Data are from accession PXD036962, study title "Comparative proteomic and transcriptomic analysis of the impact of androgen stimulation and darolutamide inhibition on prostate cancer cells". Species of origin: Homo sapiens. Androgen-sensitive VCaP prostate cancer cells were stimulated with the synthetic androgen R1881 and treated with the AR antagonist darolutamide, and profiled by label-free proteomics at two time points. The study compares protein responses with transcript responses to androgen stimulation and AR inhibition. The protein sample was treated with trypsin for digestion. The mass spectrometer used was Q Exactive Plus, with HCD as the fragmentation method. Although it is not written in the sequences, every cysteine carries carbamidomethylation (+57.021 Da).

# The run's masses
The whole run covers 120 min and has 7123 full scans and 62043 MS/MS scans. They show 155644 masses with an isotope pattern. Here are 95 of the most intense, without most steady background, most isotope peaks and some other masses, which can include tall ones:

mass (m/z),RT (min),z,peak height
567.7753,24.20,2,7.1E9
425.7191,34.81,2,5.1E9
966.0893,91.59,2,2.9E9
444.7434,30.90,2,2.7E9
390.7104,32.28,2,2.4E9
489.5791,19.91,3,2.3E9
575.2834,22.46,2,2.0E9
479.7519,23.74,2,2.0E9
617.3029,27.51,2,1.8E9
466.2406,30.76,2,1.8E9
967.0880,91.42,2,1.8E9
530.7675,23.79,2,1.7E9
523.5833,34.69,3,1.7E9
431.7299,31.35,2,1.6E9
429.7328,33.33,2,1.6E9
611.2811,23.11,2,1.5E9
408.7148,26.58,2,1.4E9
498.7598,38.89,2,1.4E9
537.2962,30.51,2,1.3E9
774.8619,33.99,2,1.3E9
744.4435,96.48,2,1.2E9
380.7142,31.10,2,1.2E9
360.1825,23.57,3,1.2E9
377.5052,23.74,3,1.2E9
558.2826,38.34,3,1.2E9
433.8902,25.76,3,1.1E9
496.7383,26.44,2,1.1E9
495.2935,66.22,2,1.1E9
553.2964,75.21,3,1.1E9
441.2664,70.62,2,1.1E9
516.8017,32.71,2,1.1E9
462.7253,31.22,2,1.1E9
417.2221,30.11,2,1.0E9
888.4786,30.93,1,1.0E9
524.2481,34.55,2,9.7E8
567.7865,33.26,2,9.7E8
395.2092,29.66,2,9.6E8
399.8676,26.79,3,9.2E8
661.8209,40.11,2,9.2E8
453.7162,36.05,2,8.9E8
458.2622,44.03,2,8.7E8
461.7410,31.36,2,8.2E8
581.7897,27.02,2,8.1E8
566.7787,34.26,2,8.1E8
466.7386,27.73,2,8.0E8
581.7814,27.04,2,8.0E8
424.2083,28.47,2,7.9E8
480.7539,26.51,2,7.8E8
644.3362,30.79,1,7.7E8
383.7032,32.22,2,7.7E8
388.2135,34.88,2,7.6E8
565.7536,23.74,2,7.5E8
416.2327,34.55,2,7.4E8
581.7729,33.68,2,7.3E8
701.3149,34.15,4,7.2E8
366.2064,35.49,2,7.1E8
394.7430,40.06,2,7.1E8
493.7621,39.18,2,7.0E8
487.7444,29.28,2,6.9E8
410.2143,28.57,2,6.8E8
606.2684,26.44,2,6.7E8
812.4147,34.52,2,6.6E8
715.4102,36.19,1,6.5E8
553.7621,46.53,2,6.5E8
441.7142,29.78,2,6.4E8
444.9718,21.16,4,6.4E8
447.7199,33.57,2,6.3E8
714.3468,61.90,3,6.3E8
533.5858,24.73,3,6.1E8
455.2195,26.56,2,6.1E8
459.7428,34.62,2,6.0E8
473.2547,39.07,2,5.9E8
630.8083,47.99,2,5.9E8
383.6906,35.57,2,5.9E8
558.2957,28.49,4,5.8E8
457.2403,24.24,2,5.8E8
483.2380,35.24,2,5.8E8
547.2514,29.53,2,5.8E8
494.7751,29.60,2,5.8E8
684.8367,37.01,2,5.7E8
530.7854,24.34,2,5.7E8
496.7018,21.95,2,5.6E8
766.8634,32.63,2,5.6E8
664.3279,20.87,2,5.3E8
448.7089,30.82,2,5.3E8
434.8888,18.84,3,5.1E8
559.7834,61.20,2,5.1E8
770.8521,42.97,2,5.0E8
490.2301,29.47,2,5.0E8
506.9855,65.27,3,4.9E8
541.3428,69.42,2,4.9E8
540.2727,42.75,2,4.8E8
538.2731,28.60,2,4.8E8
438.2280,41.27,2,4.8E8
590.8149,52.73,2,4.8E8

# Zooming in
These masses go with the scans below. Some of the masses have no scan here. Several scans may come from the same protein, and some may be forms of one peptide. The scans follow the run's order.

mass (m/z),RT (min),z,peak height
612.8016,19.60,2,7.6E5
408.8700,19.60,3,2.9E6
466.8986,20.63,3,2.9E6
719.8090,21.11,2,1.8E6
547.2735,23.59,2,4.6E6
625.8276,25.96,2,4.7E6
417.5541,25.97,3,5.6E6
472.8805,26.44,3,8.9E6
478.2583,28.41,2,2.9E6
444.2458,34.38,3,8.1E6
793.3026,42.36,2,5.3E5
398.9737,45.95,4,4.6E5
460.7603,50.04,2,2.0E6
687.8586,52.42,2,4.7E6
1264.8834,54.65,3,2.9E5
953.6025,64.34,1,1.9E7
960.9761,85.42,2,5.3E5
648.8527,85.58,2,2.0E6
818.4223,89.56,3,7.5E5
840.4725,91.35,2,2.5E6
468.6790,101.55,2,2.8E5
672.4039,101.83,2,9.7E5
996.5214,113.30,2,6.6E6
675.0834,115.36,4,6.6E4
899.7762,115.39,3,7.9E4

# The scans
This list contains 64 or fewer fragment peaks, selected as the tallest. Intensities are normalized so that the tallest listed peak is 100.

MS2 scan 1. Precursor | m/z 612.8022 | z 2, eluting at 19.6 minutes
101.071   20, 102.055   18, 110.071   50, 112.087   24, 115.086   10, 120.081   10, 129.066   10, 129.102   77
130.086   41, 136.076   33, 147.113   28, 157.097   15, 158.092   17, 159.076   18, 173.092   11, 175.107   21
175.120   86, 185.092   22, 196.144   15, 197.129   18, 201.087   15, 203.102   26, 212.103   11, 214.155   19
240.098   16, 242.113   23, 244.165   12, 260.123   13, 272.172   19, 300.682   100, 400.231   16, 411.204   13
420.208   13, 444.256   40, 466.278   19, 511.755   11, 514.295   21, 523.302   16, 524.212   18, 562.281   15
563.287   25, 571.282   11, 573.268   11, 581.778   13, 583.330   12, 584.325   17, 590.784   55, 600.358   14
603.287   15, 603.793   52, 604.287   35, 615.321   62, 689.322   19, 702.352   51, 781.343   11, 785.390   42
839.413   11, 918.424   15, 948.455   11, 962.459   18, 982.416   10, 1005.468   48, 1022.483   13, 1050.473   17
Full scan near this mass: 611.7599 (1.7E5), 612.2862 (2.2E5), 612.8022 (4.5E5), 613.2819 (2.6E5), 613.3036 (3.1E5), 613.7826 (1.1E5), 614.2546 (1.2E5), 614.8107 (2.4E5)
Identified fragments:
175.12 → y1+
444.26 → y4+
600.36 → y5+
300.68 → y5++
1022.48 → y9+
511.76 → y9++
562.28 → y10++
203.10 → b2+
260.12 → b3+
781.34 → b7+
1050.47 → b10+
158.09 → y1-NH3+
583.33 → y5-NH3+
785.39 → y7-NH3+
948.46 → y8-NH3+
1005.47 → y9-NH3+
185.09 → b2-H2O+
242.11 → b3-H2O+
175.11 → a2+
603.79 → precursor-H2O++
604.29 → precursor-NH3++
159.08 → internal-TG
173.09 → internal-TA
112.09 → R-NH3 immonium
136.08 → Y immonium
Ranking: {"TTGYSDRPTAR": "99%"}
Protein: ADP-ribosylation factor GTPase-activating protein 3 (ARFGAP3, Q9NP61)

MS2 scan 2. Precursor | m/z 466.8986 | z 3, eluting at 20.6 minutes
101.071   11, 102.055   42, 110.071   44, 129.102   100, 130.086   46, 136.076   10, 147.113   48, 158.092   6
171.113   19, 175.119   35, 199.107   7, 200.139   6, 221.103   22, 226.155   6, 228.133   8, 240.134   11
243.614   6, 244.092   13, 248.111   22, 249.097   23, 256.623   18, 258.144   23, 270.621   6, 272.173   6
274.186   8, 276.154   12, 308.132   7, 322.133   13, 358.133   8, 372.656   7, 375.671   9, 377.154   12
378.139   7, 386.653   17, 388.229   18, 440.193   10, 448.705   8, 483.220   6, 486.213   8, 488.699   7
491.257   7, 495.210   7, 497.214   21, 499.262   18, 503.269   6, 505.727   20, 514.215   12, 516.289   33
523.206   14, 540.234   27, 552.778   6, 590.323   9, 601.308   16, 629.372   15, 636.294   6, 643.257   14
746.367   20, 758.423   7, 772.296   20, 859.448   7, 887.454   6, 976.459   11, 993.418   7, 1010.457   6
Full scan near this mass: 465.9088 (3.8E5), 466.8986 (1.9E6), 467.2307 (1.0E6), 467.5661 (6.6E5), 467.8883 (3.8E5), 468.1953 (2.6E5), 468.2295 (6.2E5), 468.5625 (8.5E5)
Identified fragments:
147.11 → y1+
276.15 → y2+
746.37 → y6+
859.45 → y7+
540.23 → b4+
270.62 → b4++
448.71 → b7++
505.73 → b8++
129.10 → y1-H2O+
130.09 → y1-NH3+
258.14 → y2-H2O+
523.21 → b4-NH3+
636.29 → b5-NH3+
375.67 → b6-NH3++
440.19 → b7-NH3++
993.42 → b8-NH3+
497.21 → b8-NH3++
358.13 → internal-NEN
102.06 → E immonium
110.07 → H immonium
Ranking: {"KNCHLNENIEK": "99%"}
Protein: Isopentenyl-diphosphate Delta-isomerase 1 (IDI1, Q13907)

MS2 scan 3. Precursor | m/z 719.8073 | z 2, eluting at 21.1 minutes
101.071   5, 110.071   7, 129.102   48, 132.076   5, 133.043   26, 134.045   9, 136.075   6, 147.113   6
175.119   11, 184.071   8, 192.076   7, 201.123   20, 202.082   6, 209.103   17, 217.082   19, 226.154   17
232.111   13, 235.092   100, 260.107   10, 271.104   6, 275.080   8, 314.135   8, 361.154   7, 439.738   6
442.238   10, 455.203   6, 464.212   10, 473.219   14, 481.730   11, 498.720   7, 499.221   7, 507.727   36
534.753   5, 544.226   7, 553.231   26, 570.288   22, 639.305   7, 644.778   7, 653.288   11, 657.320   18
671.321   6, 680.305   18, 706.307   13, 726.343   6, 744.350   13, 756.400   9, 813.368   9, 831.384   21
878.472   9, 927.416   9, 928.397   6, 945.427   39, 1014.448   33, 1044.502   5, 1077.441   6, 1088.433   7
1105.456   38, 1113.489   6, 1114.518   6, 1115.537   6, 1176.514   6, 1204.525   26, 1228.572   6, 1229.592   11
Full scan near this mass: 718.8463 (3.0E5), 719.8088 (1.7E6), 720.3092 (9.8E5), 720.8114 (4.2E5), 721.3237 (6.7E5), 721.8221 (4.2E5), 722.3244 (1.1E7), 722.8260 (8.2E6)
Identified fragments:
134.05 → y1+
235.09 → y2+
226.15 → b2+
570.29 → b6+
657.32 → b7+
744.35 → b8+
831.38 → b9+
945.43 → b10+
473.22 → b10++
1105.46 → b11+
553.23 → b11++
1204.53 → b12+
653.29 → b13++
217.08 → y2-H2O+
639.31 → b7-H2O+
726.34 → b8-H2O+
813.37 → b9-H2O+
927.42 → b10-H2O+
928.40 → b10-NH3+
464.21 → b10-H2O++
1088.43 → b11-NH3+
544.23 → b11-H2O++
644.78 → b13-NH3++
184.07 → internal-SN-H2O
201.12 → internal-VT
202.08 → internal-SN
232.11 → internal-CV-CO
260.11 → internal-CV
275.08 → internal-NC
314.14 → internal-PTD
361.15 → internal-CVT
133.04 → C(cam) immonium
Ranking: {"KPTDGASSSNCVTD": "99%"}
Protein: Nuclear autoantigenic sperm protein (NASP, P49321)

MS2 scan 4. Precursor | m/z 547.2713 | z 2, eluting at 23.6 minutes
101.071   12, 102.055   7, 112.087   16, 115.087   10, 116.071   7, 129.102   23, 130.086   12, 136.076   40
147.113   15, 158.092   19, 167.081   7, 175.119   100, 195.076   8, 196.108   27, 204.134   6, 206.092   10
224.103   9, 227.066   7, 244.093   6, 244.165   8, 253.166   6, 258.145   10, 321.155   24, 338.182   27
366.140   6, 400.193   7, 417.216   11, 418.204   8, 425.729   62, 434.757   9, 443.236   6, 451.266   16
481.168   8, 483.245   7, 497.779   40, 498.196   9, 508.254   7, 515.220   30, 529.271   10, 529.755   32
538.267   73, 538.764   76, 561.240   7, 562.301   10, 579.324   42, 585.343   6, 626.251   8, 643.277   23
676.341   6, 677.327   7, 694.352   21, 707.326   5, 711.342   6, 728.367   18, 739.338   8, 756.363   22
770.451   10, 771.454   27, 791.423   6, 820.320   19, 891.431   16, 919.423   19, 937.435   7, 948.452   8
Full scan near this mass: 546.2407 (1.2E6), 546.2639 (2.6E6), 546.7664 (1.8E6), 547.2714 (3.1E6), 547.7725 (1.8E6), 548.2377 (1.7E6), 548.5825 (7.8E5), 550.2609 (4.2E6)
Identified fragments:
175.12 → y1+
338.18 → y2+
694.35 → y6+
937.44 → y8+
400.19 → b3+
756.36 → b7+
919.42 → b8+
158.09 → y1-NH3+
321.16 → y2-NH3+
676.34 → y6-H2O+
677.33 → y6-NH3+
739.34 → b7-NH3+
728.37 → a7+
891.43 → a8+
538.27 → precursor-H2O++
538.76 → precursor-NH3++
244.09 → internal-DQ
101.07 → Q immonium
102.06 → E immonium
112.09 → R-NH3 immonium
136.08 → Y immonium
Ranking: {"RDQEGLGYR": "60%", "RDQEGGLYR": "35%"}
Protein: G patch domain and ankyrin repeat-containing protein 1 (GPANK1, O95872), if the peptide is right

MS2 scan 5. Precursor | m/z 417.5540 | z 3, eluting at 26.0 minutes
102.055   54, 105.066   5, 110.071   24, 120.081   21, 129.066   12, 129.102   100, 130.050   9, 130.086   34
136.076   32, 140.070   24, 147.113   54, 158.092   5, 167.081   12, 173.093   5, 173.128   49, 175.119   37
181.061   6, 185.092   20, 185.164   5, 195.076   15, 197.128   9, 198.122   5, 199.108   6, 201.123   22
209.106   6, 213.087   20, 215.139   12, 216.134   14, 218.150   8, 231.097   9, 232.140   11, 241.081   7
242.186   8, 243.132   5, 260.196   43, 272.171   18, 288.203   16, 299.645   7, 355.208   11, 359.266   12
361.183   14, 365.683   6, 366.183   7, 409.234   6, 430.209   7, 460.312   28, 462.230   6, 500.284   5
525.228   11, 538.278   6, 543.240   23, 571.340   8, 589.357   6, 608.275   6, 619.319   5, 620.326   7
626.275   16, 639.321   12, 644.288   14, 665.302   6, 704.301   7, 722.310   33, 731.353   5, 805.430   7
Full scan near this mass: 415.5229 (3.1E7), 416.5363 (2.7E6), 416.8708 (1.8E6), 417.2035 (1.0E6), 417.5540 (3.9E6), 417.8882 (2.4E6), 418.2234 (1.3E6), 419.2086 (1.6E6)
Identified fragments:
147.11 → y1+
260.20 → y2+
359.27 → y3+
460.31 → y4+
589.36 → y5+
805.43 → y7+
231.10 → b2+
129.10 → y1-H2O+
130.09 → y1-NH3+
242.19 → y2-H2O+
571.34 → y5-H2O+
213.09 → b2-H2O+
543.24 → b5-H2O+
644.29 → b6-H2O+
102.06 → a1+
Ranking: {"ETSKDTETVLK": "99%"}
Protein: ADP-ribosylation factor GTPase-activating protein 3 (ARFGAP3, Q9NP61)

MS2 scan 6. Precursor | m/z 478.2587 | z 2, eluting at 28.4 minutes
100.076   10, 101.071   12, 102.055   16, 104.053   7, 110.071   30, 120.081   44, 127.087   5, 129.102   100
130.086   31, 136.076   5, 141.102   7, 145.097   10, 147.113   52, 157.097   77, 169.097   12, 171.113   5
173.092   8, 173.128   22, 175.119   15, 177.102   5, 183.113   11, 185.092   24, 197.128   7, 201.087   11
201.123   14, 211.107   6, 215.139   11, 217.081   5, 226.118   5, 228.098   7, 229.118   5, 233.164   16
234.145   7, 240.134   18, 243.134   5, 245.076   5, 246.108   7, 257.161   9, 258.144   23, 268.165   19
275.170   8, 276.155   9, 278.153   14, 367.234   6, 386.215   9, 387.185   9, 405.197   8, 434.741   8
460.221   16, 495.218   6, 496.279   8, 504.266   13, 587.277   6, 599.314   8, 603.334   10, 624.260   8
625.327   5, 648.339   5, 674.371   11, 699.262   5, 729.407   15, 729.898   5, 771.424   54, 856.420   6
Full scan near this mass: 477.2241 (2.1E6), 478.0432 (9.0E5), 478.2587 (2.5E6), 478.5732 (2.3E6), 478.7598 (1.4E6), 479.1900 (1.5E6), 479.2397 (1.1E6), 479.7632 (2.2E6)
Identified fragments:
147.11 → y1+
276.16 → y2+
405.20 → y3+
504.27 → y4+
603.33 → y5+
674.37 → y6+
771.42 → y7+
386.22 → y7++
434.74 → y8++
185.09 → b2+
129.10 → y1-H2O+
130.09 → y1-NH3+
258.14 → y2-H2O+
387.19 → y3-H2O+
157.10 → a2+
268.17 → internal-PAV
367.23 → internal-PAVV
496.28 → internal-PAVVE
102.06 → E immonium
Ranking: {"SPPAVVEEK": "99%"}
Protein: Zinc finger protein 618 (ZNF618, Q5T7W0)

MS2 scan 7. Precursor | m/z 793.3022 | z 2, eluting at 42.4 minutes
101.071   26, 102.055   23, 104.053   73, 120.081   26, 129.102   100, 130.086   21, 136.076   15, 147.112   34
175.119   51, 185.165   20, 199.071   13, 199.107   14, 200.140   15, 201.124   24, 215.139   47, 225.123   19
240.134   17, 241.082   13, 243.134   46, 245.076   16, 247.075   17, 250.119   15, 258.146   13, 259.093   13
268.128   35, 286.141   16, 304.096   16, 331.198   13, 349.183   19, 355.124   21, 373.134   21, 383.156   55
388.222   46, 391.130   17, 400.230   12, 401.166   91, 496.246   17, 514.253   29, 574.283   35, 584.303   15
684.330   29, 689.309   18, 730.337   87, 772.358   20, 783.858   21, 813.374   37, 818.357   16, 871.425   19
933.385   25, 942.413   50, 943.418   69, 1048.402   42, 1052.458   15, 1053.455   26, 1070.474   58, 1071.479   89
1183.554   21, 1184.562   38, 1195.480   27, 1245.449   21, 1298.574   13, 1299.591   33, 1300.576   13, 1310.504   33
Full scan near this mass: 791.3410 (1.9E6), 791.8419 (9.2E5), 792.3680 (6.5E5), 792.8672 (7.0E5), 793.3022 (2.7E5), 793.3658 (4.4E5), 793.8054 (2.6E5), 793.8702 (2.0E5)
Identified fragments:
147.11 → y1+
331.20 → y3+
388.22 → y4+
574.28 → y6+
689.31 → y7+
818.36 → y8+
933.39 → y9+
1048.40 → y10+
1195.48 → y11+
1310.50 → y12+
391.13 → b4+
129.10 → y1-H2O+
130.09 → y1-NH3+
401.17 → y8-NH3++
304.10 → internal-GMD
102.06 → E immonium
104.05 → M immonium
120.08 → F immonium
Ranking: {"SGMDFDDEDGEGPSK": "99%"}
Protein: Aryl hydrocarbon receptor nuclear translocator 2 (ARNT2, Q9HBZ2)

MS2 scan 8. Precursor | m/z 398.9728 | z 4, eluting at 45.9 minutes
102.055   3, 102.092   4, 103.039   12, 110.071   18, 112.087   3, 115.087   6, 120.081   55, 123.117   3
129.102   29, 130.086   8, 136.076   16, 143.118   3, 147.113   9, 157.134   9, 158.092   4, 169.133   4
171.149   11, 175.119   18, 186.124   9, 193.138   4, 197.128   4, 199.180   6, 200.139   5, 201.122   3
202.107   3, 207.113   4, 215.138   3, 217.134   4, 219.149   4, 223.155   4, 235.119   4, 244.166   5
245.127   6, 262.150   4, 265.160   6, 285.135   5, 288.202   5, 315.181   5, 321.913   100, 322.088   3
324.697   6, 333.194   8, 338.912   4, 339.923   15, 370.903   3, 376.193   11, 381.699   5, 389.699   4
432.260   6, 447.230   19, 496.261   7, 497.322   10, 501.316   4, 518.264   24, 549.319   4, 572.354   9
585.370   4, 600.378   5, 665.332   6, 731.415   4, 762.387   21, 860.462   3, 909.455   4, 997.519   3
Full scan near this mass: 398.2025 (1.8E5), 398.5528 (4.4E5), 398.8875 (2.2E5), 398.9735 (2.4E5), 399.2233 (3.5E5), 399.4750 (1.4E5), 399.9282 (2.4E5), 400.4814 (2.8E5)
Identified fragments:
147.11 → y1+
244.17 → y2+
497.32 → y4+
731.42 → y6+
860.46 → y7+
997.52 → y8+
129.10 → y1-H2O+
130.09 → y1-NH3+
171.15 → a2+
102.06 → E immonium
110.07 → H immonium
112.09 → R-NH3 immonium
120.08 → F immonium
Ranking: {"VVFHLHESFPRPK": "99%"}
Protein: Protein AF-9 (MLLT3, P42568)
Further peaks fit a co-eluting peptide: VGKFPFAANSR/3 at m/z 398.55, with y1+ 175.12, y2+ 262.15, y3+ 376.19, b4+ 432.26, y4+ 447.23, y5+ 518.26, y6+ 665.33, y7+ 762.39, y8+ 909.46

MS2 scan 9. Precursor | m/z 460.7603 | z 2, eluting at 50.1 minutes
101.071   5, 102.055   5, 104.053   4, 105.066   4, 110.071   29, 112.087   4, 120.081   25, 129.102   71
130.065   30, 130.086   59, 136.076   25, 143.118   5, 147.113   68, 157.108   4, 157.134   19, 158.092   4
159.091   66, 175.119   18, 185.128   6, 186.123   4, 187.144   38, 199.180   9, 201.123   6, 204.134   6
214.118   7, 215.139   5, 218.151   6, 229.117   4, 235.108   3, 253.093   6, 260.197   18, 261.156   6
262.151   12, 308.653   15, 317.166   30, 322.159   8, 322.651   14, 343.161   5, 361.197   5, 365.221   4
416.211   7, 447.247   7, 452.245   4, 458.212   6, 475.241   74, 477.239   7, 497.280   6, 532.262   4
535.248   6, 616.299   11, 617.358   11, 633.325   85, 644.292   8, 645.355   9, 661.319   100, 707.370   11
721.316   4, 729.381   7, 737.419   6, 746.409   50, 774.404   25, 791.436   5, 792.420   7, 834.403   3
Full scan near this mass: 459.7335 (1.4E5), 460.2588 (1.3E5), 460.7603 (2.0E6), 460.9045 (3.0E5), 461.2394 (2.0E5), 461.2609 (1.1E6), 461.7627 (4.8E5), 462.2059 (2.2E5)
Identified fragments:
147.11 → y1+
260.20 → y2+
361.20 → b3+
475.24 → b4+
661.32 → b5+
774.40 → b6+
129.10 → y1-H2O+
130.09 → y1-NH3+
458.21 → b4-NH3+
229.12 → b4-H2O++
644.29 → b5-NH3+
322.16 → b5-H2O++
322.65 → b5-NH3++
447.25 → a4+
633.33 → a5+
746.41 → a6+
452.25 → precursor-NH3++
112.09 → R-NH3 immonium
120.08 → F immonium
159.09 → W immonium
Ranking: {"RFGNWLK": "98%"}
Protein: Isoleucine--tRNA ligase, cytoplasmic (IARS1, P41252)

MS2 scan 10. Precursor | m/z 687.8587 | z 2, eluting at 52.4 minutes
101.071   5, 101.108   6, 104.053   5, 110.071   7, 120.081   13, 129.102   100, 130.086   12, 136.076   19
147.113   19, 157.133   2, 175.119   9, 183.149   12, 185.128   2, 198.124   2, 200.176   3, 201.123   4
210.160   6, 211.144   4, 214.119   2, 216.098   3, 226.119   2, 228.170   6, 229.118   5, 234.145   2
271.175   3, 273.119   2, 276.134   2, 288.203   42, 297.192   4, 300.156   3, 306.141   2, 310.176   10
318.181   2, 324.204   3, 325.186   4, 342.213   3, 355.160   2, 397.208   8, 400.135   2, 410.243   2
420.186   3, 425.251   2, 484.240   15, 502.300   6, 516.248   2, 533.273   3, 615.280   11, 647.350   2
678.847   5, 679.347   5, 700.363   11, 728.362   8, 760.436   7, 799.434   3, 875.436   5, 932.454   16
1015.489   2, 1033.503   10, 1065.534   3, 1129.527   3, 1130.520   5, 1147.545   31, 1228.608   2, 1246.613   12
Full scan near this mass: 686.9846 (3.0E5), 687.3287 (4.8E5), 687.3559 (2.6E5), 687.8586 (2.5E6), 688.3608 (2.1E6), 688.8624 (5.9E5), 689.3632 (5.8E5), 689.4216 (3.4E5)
Identified fragments:
147.11 → y1+
310.18 → y2+
397.21 → y3+
484.24 → y4+
615.28 → y5+
728.36 → y6+
875.44 → y7+
932.45 → y8+
1033.50 → y9+
1147.55 → y10+
1246.61 → y11+
228.17 → b2+
342.21 → b3+
647.35 → b6+
760.44 → b7+
1065.53 → b10+
533.27 → b10++
1228.61 → b11+
129.10 → y1-H2O+
130.09 → y1-NH3+
1015.49 → y9-H2O+
1129.53 → y10-H2O+
1130.52 → y10-NH3+
210.16 → b2-H2O+
211.14 → b2-NH3+
324.20 → b3-H2O+
325.19 → b3-NH3+
425.25 → b4-H2O+
101.11 → a1+
200.18 → a2+
678.85 → precursor-H2O++
679.35 → precursor-NH3++
214.12 → internal-VN
216.10 → internal-NT
273.12 → internal-NTG
318.18 → internal-GFL
420.19 → internal-NTGF
104.05 → M immonium
120.08 → F immonium
136.08 → Y immonium
Ranking: {"KVNTGFLMSSYK": "99%"}
Protein: Arpin (ARPIN, Q7Z6K5)

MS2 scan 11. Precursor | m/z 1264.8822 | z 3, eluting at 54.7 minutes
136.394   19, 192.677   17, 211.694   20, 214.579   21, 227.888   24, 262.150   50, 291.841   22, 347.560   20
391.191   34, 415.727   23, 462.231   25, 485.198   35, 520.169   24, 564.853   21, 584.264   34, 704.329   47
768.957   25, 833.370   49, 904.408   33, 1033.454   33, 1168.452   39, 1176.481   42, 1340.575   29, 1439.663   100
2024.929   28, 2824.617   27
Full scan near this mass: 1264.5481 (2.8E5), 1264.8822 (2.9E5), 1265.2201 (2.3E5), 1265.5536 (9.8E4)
Identified fragments:
262.15 → y2+
391.19 → y3+
462.23 → y4+
704.33 → y6+
833.37 → y7+
904.41 → y8+
1033.45 → y9+
1176.48 → y21++
1439.66 → b15+
485.20 → internal-PSGNE
520.17 → internal-ENM[Oxidation]E
584.26 → internal-PSGNEV
Ranking: {"AKQEPEVNGGSGDAVPSGNEVSENM[Oxidation]EEEAENQAESR with an M+2 precursor": "60%"}
Protein: Nuclear autoantigenic sperm protein (NASP, P49321), if the peptide is right

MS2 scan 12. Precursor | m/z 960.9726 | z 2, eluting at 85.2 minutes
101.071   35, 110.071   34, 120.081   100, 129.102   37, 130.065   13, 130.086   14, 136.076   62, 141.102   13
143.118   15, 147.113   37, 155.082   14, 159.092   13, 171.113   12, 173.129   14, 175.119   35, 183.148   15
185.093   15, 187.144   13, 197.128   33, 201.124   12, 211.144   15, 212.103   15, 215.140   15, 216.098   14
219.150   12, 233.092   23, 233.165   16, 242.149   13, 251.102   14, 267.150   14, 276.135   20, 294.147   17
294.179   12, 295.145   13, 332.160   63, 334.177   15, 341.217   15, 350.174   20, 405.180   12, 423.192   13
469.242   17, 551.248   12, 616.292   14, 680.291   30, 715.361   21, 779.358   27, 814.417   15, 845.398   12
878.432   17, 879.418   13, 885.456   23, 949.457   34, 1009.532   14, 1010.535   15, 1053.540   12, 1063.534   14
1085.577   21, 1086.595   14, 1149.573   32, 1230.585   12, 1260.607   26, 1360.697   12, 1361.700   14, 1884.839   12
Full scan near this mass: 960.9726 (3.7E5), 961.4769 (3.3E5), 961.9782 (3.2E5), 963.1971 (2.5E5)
Identified fragments:
147.11 → y1+
294.15 → y2+
423.19 → y3+
551.25 → y4+
680.29 → y5+
779.36 → y6+
878.43 → y7+
949.46 → y8+
1149.57 → y10+
251.10 → b2+
350.17 → b3+
129.10 → y1-H2O+
130.09 → y1-NH3+
276.14 → y2-H2O+
405.18 → y3-H2O+
616.29 → y5-CH4SO+
715.36 → y6-CH4SO+
1085.58 → y10-CH4SO+
1260.61 → y11-NH3+
233.09 → b2-H2O+
332.16 → b3-H2O+
143.12 → internal-AV-CO
171.11 → internal-AV
173.13 → internal-SL-CO
201.12 → internal-SL
216.10 → internal-QS
267.15 → internal-FF-CO
295.15 → internal-FF
334.18 → internal-SVF
101.07 → Q immonium
120.08 → F immonium
136.08 → Y immonium
Ranking: {"YSVFFQSLAVVEQEM[Oxidation]K": "99%"}
Protein: 26S proteasome non-ATPase regulatory subunit 6 (PSMD6, Q15008)

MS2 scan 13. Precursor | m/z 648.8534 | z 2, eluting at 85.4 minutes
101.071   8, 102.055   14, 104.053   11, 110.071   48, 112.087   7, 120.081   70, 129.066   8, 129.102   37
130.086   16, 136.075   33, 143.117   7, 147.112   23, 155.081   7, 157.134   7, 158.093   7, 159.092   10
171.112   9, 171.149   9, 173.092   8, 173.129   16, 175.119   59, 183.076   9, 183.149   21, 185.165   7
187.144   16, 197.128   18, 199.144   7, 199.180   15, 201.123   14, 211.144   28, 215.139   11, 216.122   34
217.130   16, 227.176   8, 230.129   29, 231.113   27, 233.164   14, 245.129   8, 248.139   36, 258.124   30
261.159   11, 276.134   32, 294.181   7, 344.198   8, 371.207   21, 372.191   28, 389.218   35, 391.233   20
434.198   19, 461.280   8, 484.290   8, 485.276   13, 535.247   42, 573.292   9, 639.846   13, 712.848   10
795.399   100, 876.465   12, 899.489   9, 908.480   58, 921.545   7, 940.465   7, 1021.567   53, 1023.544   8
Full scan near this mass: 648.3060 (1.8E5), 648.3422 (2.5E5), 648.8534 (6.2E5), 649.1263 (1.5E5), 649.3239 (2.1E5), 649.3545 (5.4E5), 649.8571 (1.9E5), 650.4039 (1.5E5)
Identified fragments:
175.12 → y1+
434.20 → y4+
535.25 → y5+
795.40 → y7+
908.48 → y8+
1021.57 → y9+
276.13 → b2+
389.22 → b3+
158.09 → y1-NH3+
258.12 → b2-H2O+
371.21 → b3-H2O+
372.19 → b3-NH3+
484.29 → b4-H2O+
485.28 → b4-NH3+
101.07 → a1+
248.14 → a2+
639.85 → precursor-H2O++
187.14 → internal-LT-CO
197.13 → internal-LT-H2O
199.18 → internal-LL-CO
215.14 → internal-LT
227.18 → internal-LL
233.16 → internal-FL-CO
261.16 → internal-FL
112.09 → R-NH3 immonium
120.08 → F immonium
Ranking: {"QFLLFLTGSDR": "99%"}
Protein: Probable E3 ubiquitin-protein ligase HERC4 (HERC4, Q5GLZ8)

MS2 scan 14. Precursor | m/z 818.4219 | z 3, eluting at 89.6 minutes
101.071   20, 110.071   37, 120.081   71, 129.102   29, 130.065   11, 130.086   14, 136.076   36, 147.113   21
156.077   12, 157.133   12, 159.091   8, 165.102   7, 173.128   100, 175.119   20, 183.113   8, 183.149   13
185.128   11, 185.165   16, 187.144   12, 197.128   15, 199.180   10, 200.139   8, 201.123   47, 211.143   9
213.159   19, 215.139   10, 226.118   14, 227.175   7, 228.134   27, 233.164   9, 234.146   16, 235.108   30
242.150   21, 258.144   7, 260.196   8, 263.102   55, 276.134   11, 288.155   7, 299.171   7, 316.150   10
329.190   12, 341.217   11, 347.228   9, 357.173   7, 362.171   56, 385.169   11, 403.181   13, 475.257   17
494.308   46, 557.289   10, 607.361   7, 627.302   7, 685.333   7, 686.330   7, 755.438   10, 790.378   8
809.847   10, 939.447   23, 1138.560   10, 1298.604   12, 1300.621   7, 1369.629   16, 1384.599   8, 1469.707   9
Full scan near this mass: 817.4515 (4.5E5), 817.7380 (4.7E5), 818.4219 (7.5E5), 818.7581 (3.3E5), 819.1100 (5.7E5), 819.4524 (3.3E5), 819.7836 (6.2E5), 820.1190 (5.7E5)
Identified fragments:
147.11 → y1+
234.15 → y2+
347.23 → y3+
755.44 → y7+
685.33 → y12++
201.12 → b2+
288.16 → b3+
403.18 → b4+
129.10 → y1-H2O+
130.09 → y1-NH3+
790.38 → y14-NH3++
183.11 → b2-H2O+
385.17 → b4-H2O+
627.30 → b6-NH3+
173.13 → a2+
299.17 → internal-QVA
316.15 → internal-LSD
341.22 → internal-QIV
357.17 → internal-DIQ
101.07 → Q immonium
110.07 → H immonium
136.08 → Y immonium
Ranking: {"SLSDIQIVQVACGYYHSLALSK with an M+1 precursor": "70%", "SLSDIQ[Deamidated]IVQVACGYYHSLALSK": "5%", "SLSDIQIVQ[Deamidated]VACGYYHSLALSK": "5%"}
Protein: Probable E3 ubiquitin-protein ligase HERC4 (HERC4, Q5GLZ8)

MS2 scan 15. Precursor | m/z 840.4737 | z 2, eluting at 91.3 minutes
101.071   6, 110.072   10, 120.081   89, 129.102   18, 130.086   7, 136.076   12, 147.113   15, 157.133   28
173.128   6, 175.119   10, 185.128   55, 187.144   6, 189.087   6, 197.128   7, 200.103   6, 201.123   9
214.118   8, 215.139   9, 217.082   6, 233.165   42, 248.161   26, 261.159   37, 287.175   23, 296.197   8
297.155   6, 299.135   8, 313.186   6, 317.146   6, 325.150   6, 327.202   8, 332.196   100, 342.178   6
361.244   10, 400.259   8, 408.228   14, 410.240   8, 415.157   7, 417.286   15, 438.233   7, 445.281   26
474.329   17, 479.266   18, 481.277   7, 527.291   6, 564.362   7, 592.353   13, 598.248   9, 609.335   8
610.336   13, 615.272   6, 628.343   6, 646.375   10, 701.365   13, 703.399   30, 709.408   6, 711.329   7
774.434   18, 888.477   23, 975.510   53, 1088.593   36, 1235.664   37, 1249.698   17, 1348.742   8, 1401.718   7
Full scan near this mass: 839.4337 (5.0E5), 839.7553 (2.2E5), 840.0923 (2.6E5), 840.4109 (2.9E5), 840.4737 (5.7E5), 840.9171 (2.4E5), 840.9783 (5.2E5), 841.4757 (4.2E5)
Identified fragments:
147.11 → y1+
248.16 → y2+
361.24 → y3+
474.33 → y4+
646.38 → y6+
703.40 → y7+
774.43 → y8+
888.48 → y9+
975.51 → y10+
1088.59 → y11+
1235.66 → y12+
1348.74 → y13+
185.13 → b2+
332.20 → b3+
445.28 → b4+
592.35 → b5+
129.10 → y1-H2O+
130.09 → y1-NH3+
609.34 → y12-H2O++
157.13 → a2+
417.29 → a4+
173.13 → internal-LS-CO
187.14 → internal-IT-CO
197.13 → internal-IT-H2O
201.12 → internal-LS
215.14 → internal-IT
233.17 → internal-IF-CO
261.16 → internal-IF
408.23 → internal-FIF
120.08 → F immonium
Ranking: {"AIFIFLSNAGGDLITK": "99%"}
Protein: Torsin-1B (TOR1B, O14657)

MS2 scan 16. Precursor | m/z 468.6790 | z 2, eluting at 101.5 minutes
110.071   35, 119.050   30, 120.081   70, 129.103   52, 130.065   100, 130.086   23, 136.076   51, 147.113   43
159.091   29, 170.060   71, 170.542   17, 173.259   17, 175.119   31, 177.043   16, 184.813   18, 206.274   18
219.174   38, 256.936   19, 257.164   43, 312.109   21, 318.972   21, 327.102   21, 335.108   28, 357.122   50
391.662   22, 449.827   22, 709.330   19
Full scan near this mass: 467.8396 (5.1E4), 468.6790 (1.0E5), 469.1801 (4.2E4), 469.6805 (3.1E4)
Identified fragments: none
Ranking: unidentified

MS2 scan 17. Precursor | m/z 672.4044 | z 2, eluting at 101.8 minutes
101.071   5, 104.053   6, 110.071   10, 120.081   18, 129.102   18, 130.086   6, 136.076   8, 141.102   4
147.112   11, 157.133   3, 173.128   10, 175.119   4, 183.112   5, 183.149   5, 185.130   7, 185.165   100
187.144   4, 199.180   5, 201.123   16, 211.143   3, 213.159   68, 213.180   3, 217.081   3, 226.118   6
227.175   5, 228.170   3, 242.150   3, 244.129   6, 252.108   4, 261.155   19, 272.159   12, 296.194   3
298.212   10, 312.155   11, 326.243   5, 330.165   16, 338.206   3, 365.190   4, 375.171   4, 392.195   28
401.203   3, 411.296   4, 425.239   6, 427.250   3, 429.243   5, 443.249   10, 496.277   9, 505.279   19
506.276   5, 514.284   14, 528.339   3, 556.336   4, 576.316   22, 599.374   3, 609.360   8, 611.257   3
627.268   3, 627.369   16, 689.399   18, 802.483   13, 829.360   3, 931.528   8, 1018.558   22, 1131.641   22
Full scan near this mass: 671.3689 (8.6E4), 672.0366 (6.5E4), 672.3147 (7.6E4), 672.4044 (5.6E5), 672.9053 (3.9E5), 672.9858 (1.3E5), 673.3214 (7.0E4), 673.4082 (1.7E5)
Identified fragments:
147.11 → y1+
261.16 → y2+
392.20 → y3+
505.28 → y4+
576.32 → y5+
689.40 → y6+
802.48 → y7+
931.53 → y8+
1018.56 → y9+
1131.64 → y10+
213.16 → b2+
326.24 → b3+
129.10 → y1-H2O+
130.09 → y1-NH3+
244.13 → y2-NH3+
375.17 → y3-NH3+
185.17 → a2+
157.13 → internal-LA-CO
173.13 → internal-LS-CO
183.11 → internal-LS-H2O
185.13 → internal-LA
199.18 → internal-LL-CO
201.12 → internal-LS
217.08 → internal-SE
227.18 → internal-LL
298.21 → internal-LLA
312.16 → internal-LSE-H2O
330.17 → internal-LSE
411.30 → internal-LLAI
443.25 → internal-LSEL
104.05 → M immonium
Ranking: {"LVLSELLAIMNK": "99%"}
Protein: Integrator complex subunit 2 (INTS2, Q9H0H0)

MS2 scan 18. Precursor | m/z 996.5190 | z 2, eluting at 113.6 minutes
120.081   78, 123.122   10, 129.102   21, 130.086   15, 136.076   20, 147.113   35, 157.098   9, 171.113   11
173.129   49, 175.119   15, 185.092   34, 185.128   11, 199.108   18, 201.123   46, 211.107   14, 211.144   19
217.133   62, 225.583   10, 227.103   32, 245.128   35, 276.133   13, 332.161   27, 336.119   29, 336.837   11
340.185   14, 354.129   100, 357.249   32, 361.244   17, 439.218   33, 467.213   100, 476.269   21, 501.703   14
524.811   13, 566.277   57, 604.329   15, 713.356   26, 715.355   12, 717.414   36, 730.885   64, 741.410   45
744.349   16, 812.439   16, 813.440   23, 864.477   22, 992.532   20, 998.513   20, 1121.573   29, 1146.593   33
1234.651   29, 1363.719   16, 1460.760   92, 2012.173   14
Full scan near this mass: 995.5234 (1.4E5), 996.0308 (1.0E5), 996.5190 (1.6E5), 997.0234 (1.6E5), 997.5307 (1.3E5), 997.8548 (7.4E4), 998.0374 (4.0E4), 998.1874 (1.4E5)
Identified fragments:
147.11 → y1+
361.24 → y3+
476.27 → y4+
604.33 → y5+
717.41 → y6+
864.48 → y7+
992.53 → y8+
1121.57 → y9+
1234.65 → y10+
1363.72 → y11+
1460.76 → y12+
730.89 → y12++
201.12 → b2+
129.10 → y1-H2O+
130.09 → y1-NH3+
173.13 → a2+
332.16 → internal-SPF
340.19 → internal-PEL
744.35 → internal-PELEQF
120.08 → F immonium
Ranking: {"SISPFPELEQFLQDTIK": "99%"}
Protein: FAD synthase (FLAD1, Q8NFF5)

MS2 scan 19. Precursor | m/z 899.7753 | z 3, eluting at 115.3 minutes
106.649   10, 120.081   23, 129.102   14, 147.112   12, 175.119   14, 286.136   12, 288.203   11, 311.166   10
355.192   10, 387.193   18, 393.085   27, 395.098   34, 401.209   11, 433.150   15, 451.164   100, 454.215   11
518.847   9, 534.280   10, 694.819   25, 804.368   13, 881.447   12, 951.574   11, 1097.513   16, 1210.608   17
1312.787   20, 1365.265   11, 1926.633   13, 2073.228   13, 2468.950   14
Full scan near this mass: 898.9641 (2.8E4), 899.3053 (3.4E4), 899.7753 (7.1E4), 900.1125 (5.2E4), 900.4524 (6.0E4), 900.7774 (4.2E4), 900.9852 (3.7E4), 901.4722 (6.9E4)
Identified fragments:
175.12 → y1+
288.20 → y2+
881.45 → y7+
1097.51 → y9+
1210.61 → y10+
694.82 → b12++
286.14 → internal-GDL
120.08 → F immonium
Ranking: {"DSGDLVHHWVQNVLSEFVMSEIR": "90%"}
Protein: Zinc finger protein 618 (ZNF618, Q5T7W0)

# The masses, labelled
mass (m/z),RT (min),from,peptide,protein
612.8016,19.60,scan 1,TTGYSDRPTAR,ARFGAP3
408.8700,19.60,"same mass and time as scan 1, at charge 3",TTGYSDRPTAR,ARFGAP3
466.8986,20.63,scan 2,KNCHLNENIEK,IDI1
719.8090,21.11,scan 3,KPTDGASSSNCVTD,NASP
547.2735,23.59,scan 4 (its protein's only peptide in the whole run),RDQEGLGYR (uncertain),"GPANK1, if the peptide is right (rests on one peptide)"
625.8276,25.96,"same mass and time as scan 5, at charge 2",ETSKDTETVLK,ARFGAP3
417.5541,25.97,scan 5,ETSKDTETVLK,ARFGAP3
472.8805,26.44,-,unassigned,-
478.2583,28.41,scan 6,SPPAVVEEK,ZNF618
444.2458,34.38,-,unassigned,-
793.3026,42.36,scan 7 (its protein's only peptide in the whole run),SGMDFDDEDGEGPSK,ARNT2 (rests on one peptide)
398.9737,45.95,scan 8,VVFHLHESFPRPK,MLLT3
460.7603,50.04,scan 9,RFGNWLK,IARS1
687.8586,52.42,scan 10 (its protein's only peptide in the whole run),KVNTGFLMSSYK,ARPIN (rests on one peptide)
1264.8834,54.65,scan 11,AKQEPEVNGGSGDAVPSGNEVSENM[Oxidation]EEEAENQAESR with an M+2 precursor (uncertain),"NASP, if the peptide is right"
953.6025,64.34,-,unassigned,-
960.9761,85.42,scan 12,YSVFFQSLAVVEQEM[Oxidation]K,PSMD6
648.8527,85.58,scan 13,QFLLFLTGSDR,HERC4
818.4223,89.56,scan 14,SLSDIQIVQVACGYYHSLALSK with an M+1 precursor (modification uncertain),HERC4
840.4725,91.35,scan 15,AIFIFLSNAGGDLITK,TOR1B
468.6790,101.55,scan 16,unassigned,-
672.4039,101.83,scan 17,LVLSELLAIMNK,INTS2
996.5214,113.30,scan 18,SISPFPELEQFLQDTIK,FLAD1
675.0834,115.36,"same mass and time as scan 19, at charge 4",DSGDLVHHWVQNVLSEFVMSEIR,ZNF618
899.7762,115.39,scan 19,DSGDLVHHWVQNVLSEFVMSEIR,ZNF618

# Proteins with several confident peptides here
- Scans 1 and 5: 2 peptides of ADP-ribosylation factor GTPase-activating protein 3 (ARFGAP3, Q9NP61). These scans cover residues 382-403 of its 516 residues.
- Scans 6 and 19: 2 peptides of Zinc finger protein 618 (ZNF618, Q5T7W0). These scans cover residues 429-437 and 590-612 of its 954 residues.
- Scans 13 and 14: 2 peptides of Probable E3 ubiquitin-protein ligase HERC4 (HERC4, Q5GLZ8). These scans cover residues 133-154 and 986-996 of its 1057 residues.